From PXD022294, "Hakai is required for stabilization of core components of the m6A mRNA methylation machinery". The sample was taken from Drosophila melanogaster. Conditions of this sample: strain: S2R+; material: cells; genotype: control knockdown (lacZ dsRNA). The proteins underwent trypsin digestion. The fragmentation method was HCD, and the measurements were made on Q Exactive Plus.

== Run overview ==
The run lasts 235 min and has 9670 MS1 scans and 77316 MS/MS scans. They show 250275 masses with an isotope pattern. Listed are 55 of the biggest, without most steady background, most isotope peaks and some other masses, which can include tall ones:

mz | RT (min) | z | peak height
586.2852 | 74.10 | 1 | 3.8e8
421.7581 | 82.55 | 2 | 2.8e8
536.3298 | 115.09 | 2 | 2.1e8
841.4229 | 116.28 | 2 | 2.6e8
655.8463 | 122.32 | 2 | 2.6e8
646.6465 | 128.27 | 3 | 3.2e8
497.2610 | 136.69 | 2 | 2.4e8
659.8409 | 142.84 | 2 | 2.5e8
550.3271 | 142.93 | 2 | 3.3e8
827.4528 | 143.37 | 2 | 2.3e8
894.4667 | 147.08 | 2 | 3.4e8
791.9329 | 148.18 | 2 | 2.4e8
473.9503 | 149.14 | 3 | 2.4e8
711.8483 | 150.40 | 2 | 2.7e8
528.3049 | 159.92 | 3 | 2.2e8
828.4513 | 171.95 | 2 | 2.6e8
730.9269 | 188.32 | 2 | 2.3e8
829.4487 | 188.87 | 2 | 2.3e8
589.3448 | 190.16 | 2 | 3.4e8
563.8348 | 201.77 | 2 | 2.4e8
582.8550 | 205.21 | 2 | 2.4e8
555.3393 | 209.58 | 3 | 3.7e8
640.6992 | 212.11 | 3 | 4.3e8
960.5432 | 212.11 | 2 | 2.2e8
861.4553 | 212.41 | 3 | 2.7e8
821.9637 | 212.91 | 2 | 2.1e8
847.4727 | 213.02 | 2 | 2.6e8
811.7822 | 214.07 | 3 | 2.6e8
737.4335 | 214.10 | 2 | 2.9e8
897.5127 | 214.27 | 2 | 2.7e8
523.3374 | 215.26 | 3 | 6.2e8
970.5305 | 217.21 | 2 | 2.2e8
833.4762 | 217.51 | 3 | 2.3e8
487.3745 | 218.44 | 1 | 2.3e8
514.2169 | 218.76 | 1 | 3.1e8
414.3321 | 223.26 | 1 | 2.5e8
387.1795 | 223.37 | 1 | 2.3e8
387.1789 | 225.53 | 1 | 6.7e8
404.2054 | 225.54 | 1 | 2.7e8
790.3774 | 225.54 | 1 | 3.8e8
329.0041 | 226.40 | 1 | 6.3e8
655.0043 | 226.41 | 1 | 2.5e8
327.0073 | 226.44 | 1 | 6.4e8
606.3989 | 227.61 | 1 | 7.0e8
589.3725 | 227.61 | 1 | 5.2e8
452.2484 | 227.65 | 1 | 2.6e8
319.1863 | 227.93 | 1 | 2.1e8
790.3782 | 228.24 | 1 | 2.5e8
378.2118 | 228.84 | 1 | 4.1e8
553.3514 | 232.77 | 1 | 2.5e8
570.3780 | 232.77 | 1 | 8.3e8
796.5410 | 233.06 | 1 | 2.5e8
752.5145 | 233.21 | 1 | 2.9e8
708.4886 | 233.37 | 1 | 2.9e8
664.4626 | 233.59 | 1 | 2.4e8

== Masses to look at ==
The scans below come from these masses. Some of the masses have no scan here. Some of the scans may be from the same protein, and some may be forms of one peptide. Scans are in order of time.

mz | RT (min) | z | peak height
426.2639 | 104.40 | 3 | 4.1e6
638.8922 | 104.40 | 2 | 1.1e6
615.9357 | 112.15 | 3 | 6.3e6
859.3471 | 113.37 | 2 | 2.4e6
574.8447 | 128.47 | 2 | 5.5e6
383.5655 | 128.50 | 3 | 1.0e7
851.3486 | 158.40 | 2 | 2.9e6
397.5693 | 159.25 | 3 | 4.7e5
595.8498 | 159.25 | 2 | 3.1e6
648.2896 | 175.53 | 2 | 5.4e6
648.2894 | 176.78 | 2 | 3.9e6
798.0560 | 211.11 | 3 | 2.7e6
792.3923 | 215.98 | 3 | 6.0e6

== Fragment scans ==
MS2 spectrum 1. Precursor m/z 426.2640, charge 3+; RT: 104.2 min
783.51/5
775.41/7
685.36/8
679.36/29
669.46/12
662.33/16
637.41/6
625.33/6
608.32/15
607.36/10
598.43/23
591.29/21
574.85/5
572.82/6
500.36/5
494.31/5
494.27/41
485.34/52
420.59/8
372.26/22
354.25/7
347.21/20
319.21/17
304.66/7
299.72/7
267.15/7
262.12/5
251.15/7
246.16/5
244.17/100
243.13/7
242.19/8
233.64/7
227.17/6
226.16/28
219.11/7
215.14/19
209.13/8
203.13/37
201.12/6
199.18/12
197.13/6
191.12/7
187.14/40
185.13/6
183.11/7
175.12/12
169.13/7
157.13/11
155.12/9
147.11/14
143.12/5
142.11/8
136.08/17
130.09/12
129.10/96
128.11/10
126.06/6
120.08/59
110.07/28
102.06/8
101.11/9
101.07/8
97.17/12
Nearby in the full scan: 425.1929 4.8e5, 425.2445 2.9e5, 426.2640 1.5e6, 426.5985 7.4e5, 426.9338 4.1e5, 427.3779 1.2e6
Peptide: KAFFNALIKPK
Match probability: 99%
From: RE02581p (Nrd1, Q5U158)
Marked peaks: 101.11 [a1]; 120.08 [immonium F]; 129.10 [y1-H2O]; 130.09 [y1-NH3]; 147.11 [y1]; 157.13 [int(AL-CO)]; 183.11 [b2-NH3]; 185.13 [int(AL)]; 191.12 [int(AF-CO)]; 199.18 [int(LI-CO)]; 219.11 [int(AF)]; 226.16 [y2-H2O]; 227.17 [int(LI)]; 242.19 [int(IK)]; 244.17 [y2]; 262.12 [int(FN)]; 299.72 [y5 2+]; 304.66 [b5 2+]; 319.21 [a3]; 347.21 [b3]; 354.25 [y3-H2O]; 372.26 [y3]; 420.59 [precursor-NH3 3+]; 485.34 [y4]; 494.27 [b4]; 574.85 [y10 2+]; 591.29 [b5-NH3]; 598.43 [y5]; 608.32 [b5]; 662.33 [b6-NH3]; 669.46 [y6]; 679.36 [b6]; 775.41 [b7-NH3]; 783.51 [y7]

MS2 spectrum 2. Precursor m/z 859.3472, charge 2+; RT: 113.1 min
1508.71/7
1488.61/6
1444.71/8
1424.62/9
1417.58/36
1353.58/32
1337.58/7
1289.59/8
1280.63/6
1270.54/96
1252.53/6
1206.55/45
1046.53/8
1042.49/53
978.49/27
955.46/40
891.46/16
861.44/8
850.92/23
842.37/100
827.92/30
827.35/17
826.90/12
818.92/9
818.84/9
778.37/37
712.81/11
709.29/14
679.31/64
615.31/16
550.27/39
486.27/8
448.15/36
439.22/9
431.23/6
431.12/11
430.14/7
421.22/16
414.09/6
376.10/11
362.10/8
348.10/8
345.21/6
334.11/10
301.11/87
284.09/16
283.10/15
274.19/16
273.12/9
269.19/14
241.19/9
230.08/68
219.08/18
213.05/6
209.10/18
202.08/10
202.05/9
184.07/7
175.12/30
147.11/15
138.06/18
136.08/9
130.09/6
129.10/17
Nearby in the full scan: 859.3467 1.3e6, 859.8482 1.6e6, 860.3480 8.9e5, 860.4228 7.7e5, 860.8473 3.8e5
Peptide: NDAM(+15.99)C(+125.05)SLYEEM(+15.99)VR
Match probability: 99%
From: RE02581p (Nrd1, Q5U158)
Marked peaks: 136.08 [immonium Y]; 175.12 [y1]; 202.08 [a2]; 213.05 [b2-NH3]; 219.08 [int(AM(+15.99))]; 230.08 [b2]; 273.12 [a3]; 274.19 [y2]; 283.10 [b3-H2O]; 284.09 [b3-NH3]; 301.11 [b3]; 334.11 [int(DAM(+15.99))]; 348.10 [int(M(+15.99)C(+125.05)-CO)]; 376.10 [int(M(+15.99)C(+125.05))]; 421.22 [y3]; 430.14 [b4-H2O]; 431.12 [b4-NH3]; 448.15 [b4]; 486.27 [y4-CH4SO]; 550.27 [y4]; 615.31 [y5-CH4SO]; 679.31 [y5]; 709.29 [y10 2+]; 778.37 [y6-CH4SO]; 827.35 [precursor-CH4SO 2+]; 842.37 [y6]; 891.46 [y7-CH4SO]; 955.46 [y7]; 978.49 [y8-CH4SO]; 1042.49 [y8]; 1206.55 [y9-CH4SO]; 1252.53 [y9-H2O]; 1270.54 [y9]; 1353.58 [y10-CH4SO]; 1417.58 [y10]; 1424.62 [y11-CH4SO]; 1488.61 [y11]

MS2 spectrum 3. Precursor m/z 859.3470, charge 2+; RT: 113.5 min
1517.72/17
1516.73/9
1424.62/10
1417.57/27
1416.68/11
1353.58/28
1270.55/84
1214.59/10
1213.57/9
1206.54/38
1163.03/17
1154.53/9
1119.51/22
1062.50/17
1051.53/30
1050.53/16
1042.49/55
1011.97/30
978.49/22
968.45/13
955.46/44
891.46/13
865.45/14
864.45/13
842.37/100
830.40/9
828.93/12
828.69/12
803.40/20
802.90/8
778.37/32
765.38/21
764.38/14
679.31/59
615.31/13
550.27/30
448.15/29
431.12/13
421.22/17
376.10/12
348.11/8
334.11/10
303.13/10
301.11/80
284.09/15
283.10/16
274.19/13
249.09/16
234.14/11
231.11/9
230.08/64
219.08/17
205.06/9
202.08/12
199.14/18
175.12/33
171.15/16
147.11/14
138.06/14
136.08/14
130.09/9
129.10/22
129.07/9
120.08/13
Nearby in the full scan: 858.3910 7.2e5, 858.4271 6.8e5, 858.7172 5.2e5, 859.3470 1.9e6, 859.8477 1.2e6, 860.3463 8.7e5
Same precursor as scan 2 and at about the same time. Shared peaks include scan 2's y3, y4, y5, y6, y7, y8, y9 and y10.
Peptide: NDAM(+15.99)C(+125.05)SLYEEM(+15.99)VR
Match probability: 99%
From: RE02581p (Nrd1, Q5U158)
Marked peaks: 136.08 [immonium Y]; 175.12 [y1]; 202.08 [a2]; 219.08 [int(AM(+15.99))]; 230.08 [b2]; 274.19 [y2]; 283.10 [b3-H2O]; 284.09 [b3-NH3]; 301.11 [b3]; 334.11 [int(DAM(+15.99))]; 348.11 [int(M(+15.99)C(+125.05)-CO)]; 376.10 [int(M(+15.99)C(+125.05))]; 421.22 [y3]; 431.12 [b4-NH3]; 448.15 [b4]; 550.27 [y4]; 615.31 [y5-CH4SO]; 679.31 [y5]; 778.37 [y6-CH4SO]; 842.37 [y6]; 891.46 [y7-CH4SO]; 955.46 [y7]; 978.49 [y8-CH4SO]; 1042.49 [y8]; 1206.54 [y9-CH4SO]; 1270.55 [y9]; 1353.58 [y10-CH4SO]; 1417.57 [y10]; 1424.62 [y11-CH4SO]

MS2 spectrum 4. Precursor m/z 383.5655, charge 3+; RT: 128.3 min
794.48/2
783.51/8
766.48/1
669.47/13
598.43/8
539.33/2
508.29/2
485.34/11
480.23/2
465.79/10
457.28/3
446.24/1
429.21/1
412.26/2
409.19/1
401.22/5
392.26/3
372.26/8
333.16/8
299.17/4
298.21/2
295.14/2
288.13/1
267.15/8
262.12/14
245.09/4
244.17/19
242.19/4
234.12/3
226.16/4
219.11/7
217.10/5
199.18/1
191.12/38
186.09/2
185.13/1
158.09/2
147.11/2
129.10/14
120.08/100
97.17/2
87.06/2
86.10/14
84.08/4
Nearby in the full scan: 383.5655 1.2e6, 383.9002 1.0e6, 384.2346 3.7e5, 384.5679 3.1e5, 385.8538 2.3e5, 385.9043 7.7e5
Against scan 1, the neutral mass is about 128.10 Da lighter. Recurring here: that scan's y1, y2, y3, y4, y5, y6 and y7. Moved by the same mass: that scan's b3 to 219.11 (b2 here), b5 to 480.23 (b4 here).
Peptide: AFFNALIKPK
Match probability: 99%
From: RE02581p (Nrd1, Q5U158)
Marked peaks: 84.08 [immonium K-NH3]; 86.10 [immonium L/I]; 87.06 [immonium N]; 120.08 [immonium F]; 129.10 [y1-H2O]; 147.11 [y1]; 158.09 [int(NA-CO)]; 185.13 [int(AL)]; 186.09 [int(NA)]; 191.12 [a2]; 219.11 [b2]; 226.16 [y2-H2O]; 234.12 [int(FN-CO)]; 242.19 [int(IK)]; 244.17 [y2]; 262.12 [int(FN)]; 267.15 [int(FF-CO)]; 295.14 [int(FF)]; 298.21 [int(ALI)]; 299.17 [int(NAL)]; 333.16 [int(FNA)]; 372.26 [y3]; 392.26 [y7 2+]; 409.19 [int(FFN)]; 412.26 [int(NALI)]; 446.24 [int(FNAL)]; 457.28 [y8-NH3 2+]; 465.79 [y8 2+]; 480.23 [b4]; 485.34 [y4]; 539.33 [y9 2+]; 598.43 [y5]; 669.47 [y6]; 766.48 [y7-NH3]; 783.51 [y7]

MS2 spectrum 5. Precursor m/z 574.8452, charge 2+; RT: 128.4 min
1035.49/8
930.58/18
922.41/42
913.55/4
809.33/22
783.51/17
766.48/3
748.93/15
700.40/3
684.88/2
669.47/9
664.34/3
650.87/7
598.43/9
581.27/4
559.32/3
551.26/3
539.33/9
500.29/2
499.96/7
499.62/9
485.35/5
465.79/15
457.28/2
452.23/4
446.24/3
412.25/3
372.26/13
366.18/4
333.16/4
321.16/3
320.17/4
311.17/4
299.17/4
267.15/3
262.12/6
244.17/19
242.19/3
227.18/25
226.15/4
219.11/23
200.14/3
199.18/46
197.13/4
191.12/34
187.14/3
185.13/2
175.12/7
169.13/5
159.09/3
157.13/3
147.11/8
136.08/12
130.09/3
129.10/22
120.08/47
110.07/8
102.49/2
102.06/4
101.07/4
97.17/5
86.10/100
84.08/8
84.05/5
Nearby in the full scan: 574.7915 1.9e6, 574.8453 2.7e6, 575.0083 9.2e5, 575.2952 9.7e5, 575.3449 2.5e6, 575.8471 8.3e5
The same neutral mass as scan 4, at another charge and at about the same time. Shared peaks include scan 4's y2, y3, y4, y5, y6, y7, y8 2+ and y9 2+.
Peptide: AFFNALIKPK
Match probability: 99%
From: RE02581p (Nrd1, Q5U158)
Marked peaks: 84.08 [immonium K-NH3]; 86.10 [immonium L/I]; 120.08 [immonium F]; 129.10 [y1-H2O]; 130.09 [y1-NH3]; 147.11 [y1]; 157.13 [int(AL-CO)]; 185.13 [int(AL)]; 191.12 [a2]; 199.18 [int(LI-CO)]; 219.11 [b2]; 226.15 [y2-H2O]; 227.18 [int(LI)]; 242.19 [int(IK)]; 244.17 [y2]; 262.12 [int(FN)]; 299.17 [int(NAL)]; 333.16 [int(FNA)]; 366.18 [b3]; 372.26 [y3]; 412.25 [int(NALI)]; 446.24 [int(FNAL)]; 457.28 [y8-NH3 2+]; 465.79 [y8 2+]; 485.35 [y4]; 539.33 [y9 2+]; 551.26 [b5]; 598.43 [y5]; 664.34 [b6]; 669.47 [y6]; 766.48 [y7-NH3]; 783.51 [y7]; 913.55 [y8-NH3]; 930.58 [y8]

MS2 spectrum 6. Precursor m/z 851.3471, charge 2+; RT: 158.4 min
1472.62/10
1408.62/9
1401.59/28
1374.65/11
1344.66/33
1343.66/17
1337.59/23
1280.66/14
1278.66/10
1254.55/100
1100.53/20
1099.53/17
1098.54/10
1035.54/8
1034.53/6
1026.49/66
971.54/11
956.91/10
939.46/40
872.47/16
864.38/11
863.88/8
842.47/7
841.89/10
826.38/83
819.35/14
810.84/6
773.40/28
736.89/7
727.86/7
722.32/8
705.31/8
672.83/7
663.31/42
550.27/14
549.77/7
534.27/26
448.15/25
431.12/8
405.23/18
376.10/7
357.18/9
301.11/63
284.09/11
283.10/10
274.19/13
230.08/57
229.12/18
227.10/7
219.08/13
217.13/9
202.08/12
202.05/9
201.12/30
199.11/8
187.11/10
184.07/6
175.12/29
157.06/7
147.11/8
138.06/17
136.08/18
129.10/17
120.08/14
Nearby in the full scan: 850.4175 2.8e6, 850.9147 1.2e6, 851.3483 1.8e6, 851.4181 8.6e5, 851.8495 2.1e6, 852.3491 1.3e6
Relative to scan 3, this peptide measures about 16.00 Da lighter. Recurring here: scan 3's b2, b3, b4, y1 and y2. Shifted by that mass: scan 3's y3 to 405.23, y4 to 534.27, y5 to 663.31, y6 to 826.38, y7 to 939.46.
Peptide: NDAM(+15.99)C(+125.05)SLYEEMVR
Match probability: 99%
From: RE02581p (Nrd1, Q5U158)
Marked peaks: 136.08 [immonium Y]; 175.12 [y1]; 201.12 [int(SL)]; 202.08 [a2]; 219.08 [int(AM(+15.99))]; 230.08 [b2]; 274.19 [y2]; 283.10 [b3-H2O]; 284.09 [b3-NH3]; 301.11 [b3]; 376.10 [int(M(+15.99)C(+125.05))]; 405.23 [y3]; 431.12 [b4-NH3]; 448.15 [b4]; 534.27 [y4]; 663.31 [y5]; 819.35 [precursor-CH4SO 2+]; 826.38 [y6]; 939.46 [y7]; 1026.49 [y8]; 1254.55 [y9]; 1337.59 [y10-CH4SO]; 1401.59 [y10]; 1408.62 [y11-CH4SO]; 1472.62 [y11]

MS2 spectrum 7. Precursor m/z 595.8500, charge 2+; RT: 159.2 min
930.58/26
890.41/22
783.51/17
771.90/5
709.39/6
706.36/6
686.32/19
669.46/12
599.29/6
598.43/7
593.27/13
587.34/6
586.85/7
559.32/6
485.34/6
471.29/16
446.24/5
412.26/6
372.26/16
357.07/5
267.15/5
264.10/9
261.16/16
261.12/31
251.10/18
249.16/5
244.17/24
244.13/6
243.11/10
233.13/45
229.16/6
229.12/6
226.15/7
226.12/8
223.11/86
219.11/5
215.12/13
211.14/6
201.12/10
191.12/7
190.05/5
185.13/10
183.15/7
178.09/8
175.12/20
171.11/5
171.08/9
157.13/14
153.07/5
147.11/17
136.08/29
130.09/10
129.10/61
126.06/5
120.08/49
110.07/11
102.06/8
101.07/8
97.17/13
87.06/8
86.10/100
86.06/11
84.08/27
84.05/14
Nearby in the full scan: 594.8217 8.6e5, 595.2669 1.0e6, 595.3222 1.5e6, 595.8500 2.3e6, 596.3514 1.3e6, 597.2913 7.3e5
Relative to scan 5, this peptide measures about 42.01 Da heavier. The peaks in common include scan 5's y1, y2, y3, y4, y5, y6, y7 and y8. Moved by the same mass: that scan's b2 to 261.12, b5 to 593.27, b6 to 706.36.
Peptide: (+42.01)-AFFNALIKPK
Match probability: 85%
From: RE02581p (Nrd1, Q5U158)
Marked peaks: 84.08 [immonium K-NH3]; 86.06 [a1]; 86.10 [immonium L/I]; 87.06 [immonium N]; 120.08 [immonium F]; 129.10 [y1-H2O]; 130.09 [y1-NH3]; 147.11 [y1]; 157.13 [int(AL-CO)]; 185.13 [int(AL)]; 226.15 [y2-H2O]; 233.13 [a2]; 243.11 [b2-H2O]; 244.17 [y2]; 261.12 [b2]; 372.26 [y3]; 412.26 [int(NALI)]; 446.24 [int(FNAL)]; 485.34 [y4]; 586.85 [precursor-H2O 2+]; 587.34 [precursor-NH3 2+]; 593.27 [b5]; 598.43 [y5]; 669.46 [y6]; 706.36 [b6]; 783.51 [y7]; 930.58 [y8]

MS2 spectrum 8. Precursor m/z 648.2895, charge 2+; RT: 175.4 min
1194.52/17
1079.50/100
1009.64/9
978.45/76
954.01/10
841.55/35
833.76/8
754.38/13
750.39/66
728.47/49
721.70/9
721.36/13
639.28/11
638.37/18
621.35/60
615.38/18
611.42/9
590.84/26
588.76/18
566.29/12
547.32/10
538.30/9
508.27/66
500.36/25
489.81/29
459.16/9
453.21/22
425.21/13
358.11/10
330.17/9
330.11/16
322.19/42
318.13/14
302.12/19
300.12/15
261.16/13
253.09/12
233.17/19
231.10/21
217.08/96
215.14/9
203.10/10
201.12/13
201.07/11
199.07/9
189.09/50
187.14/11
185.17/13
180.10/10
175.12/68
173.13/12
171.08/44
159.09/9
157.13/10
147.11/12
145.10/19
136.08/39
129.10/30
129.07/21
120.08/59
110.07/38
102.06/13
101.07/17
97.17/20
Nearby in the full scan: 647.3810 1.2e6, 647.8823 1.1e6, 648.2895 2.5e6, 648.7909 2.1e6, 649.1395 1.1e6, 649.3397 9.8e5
Peptide: TDTC(+125.05)ELWFR
Match probability: 99%
From: RE02581p (Nrd1, Q5U158)
Marked peaks: 102.06 [immonium E]; 120.08 [immonium F]; 159.09 [immonium W]; 175.12 [y1]; 189.09 [a2]; 199.07 [b2-H2O]; 217.08 [b2]; 300.12 [b3-H2O]; 302.12 [int(TC(+125.05)-CO)]; 318.13 [b3]; 322.19 [y2]; 330.11 [int(TC(+125.05))]; 358.11 [int(C(+125.05)E)]; 459.16 [int(TC(+125.05)E)]; 508.27 [y3]; 588.76 [y8-H2O 2+]; 621.35 [y4]; 639.28 [precursor-H2O 2+]; 750.39 [y5]; 978.45 [y6]; 1079.50 [y7]; 1194.52 [y8]

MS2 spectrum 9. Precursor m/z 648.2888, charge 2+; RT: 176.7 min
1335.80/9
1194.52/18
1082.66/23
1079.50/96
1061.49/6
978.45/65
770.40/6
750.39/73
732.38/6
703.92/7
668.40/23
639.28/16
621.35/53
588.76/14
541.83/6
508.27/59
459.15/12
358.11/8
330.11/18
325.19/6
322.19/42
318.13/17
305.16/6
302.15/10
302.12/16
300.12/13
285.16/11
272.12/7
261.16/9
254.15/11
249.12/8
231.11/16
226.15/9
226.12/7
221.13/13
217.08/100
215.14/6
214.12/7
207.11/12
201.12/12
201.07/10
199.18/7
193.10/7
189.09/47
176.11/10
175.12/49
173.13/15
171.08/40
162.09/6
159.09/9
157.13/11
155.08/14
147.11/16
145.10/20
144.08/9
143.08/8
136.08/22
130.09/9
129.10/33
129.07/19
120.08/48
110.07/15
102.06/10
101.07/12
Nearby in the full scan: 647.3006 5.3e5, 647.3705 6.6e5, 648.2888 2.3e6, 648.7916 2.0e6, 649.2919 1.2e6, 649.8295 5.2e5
Same precursor as scan 8. The peaks in common include that scan's y1, y2, y3, y4, y5, y6, y7 and y8.
Peptide: TDTC(+125.05)ELWFR
Match probability: 99%
From: RE02581p (Nrd1, Q5U158)
Marked peaks: 102.06 [immonium E]; 120.08 [immonium F]; 159.09 [immonium W]; 175.12 [y1]; 189.09 [a2]; 217.08 [b2]; 300.12 [b3-H2O]; 302.12 [int(TC(+125.05)-CO)]; 305.16 [y2-NH3]; 318.13 [b3]; 322.19 [y2]; 330.11 [int(TC(+125.05))]; 358.11 [int(C(+125.05)E)]; 459.15 [int(TC(+125.05)E)]; 508.27 [y3]; 588.76 [y8-H2O 2+]; 621.35 [y4]; 639.28 [precursor-H2O 2+]; 732.38 [y5-H2O]; 750.39 [y5]; 978.45 [y6]; 1061.49 [y7-H2O]; 1079.50 [y7]; 1194.52 [y8]

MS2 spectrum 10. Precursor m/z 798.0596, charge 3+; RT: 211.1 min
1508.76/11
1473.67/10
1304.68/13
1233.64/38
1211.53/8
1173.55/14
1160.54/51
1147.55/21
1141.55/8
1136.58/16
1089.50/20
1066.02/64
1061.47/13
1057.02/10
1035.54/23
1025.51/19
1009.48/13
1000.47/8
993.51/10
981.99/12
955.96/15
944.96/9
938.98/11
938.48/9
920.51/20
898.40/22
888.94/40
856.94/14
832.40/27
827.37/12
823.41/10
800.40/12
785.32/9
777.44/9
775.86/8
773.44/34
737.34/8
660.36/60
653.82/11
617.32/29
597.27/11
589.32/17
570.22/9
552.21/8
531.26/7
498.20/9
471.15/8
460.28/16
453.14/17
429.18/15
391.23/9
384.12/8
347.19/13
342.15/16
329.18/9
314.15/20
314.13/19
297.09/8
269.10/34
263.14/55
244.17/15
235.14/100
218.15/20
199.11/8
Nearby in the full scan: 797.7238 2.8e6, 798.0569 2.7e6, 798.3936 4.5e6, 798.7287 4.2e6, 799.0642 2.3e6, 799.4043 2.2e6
Peptide: C(+125.05)LSSVILEDM(+15.99)REFAHQFPK selected as M+1
Match probability: 90%
From: RE02581p (Nrd1, Q5U158)
Marked peaks: 244.17 [y2]; 314.15 [a2]; 342.15 [b2]; 391.23 [y3]; 429.18 [b3]; 498.20 [b4-H2O]; 597.27 [b5-H2O]; 653.82 [y10 2+]; 775.86 [y12 2+]; 800.40 [y13-CH4SO 2+]; 832.40 [y13 2+]; 856.94 [y14-CH4SO 2+]; 888.94 [y14 2+]; 938.48 [y15 2+]; 938.98 [y15 2+ isotope]; 981.99 [y16 2+]; 993.51 [y17-CH4SO 2+]; 1025.51 [y17 2+]

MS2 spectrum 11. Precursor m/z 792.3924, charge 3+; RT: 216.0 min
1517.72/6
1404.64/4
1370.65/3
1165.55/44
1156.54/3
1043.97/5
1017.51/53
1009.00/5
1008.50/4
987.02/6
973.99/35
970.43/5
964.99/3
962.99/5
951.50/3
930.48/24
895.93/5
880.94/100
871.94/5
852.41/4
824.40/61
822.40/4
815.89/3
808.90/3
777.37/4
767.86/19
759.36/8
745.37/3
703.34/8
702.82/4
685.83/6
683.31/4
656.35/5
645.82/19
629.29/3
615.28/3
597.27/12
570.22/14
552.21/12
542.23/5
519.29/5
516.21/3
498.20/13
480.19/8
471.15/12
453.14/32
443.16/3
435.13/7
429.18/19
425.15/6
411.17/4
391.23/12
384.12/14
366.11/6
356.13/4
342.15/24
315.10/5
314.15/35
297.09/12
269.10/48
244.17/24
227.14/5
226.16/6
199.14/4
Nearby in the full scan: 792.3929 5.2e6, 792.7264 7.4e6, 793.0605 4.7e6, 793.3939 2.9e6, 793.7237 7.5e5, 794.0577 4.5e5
Peptide: C(+125.05)LSSVILEDMREFAHQFPK
Match probability: 99%
From: RE02581p (Nrd1, Q5U158)
Marked peaks: 226.16 [y2-H2O]; 227.14 [y2-NH3]; 244.17 [y2]; 314.15 [a2]; 342.15 [b2]; 391.23 [y3]; 411.17 [b3-H2O]; 429.18 [b3]; 498.20 [b4-H2O]; 516.21 [b4]; 519.29 [y4]; 597.27 [b5-H2O]; 615.28 [b5]; 645.82 [y10 2+]; 656.35 [y5]; 703.34 [y11 2+]; 767.86 [y12 2+]; 824.40 [y13 2+]; 871.94 [y14-H2O 2+]; 880.94 [y14 2+]; 930.48 [y15 2+]; 964.99 [y16-H2O 2+]; 973.99 [y16 2+]; 1008.50 [y17-H2O 2+]; 1009.00 [y17-NH3 2+]; 1017.51 [y17 2+]

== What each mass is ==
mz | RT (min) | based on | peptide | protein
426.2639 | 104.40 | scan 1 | KAFFNALIKPK | Nrd1
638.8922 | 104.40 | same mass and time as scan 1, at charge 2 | KAFFNALIKPK | Nrd1
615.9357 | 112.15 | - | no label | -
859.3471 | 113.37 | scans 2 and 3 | NDAM(+15.99)C(+125.05)SLYEEM(+15.99)VR | Nrd1
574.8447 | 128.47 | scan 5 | AFFNALIKPK | Nrd1
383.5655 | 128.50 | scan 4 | AFFNALIKPK | Nrd1
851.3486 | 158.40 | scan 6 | NDAM(+15.99)C(+125.05)SLYEEMVR | Nrd1
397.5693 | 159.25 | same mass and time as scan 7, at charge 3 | (+42.01)-AFFNALIKPK | Nrd1
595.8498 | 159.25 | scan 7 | (+42.01)-AFFNALIKPK | Nrd1
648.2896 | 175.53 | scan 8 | TDTC(+125.05)ELWFR | Nrd1
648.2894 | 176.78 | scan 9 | TDTC(+125.05)ELWFR | Nrd1
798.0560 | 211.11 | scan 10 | C(+125.05)LSSVILEDM(+15.99)REFAHQFPK selected as M+1 | Nrd1
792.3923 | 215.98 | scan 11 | C(+125.05)LSSVILEDMREFAHQFPK | Nrd1

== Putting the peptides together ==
- Scans 1, 2, 3, 4, 5, 6, 7, 8, 9, 10 and 11: 5 peptides of RE02581p (Nrd1, Q5U158). These scans cover residues 616-624, 651-663, 732-742 and 766-784 of its 1147 residues.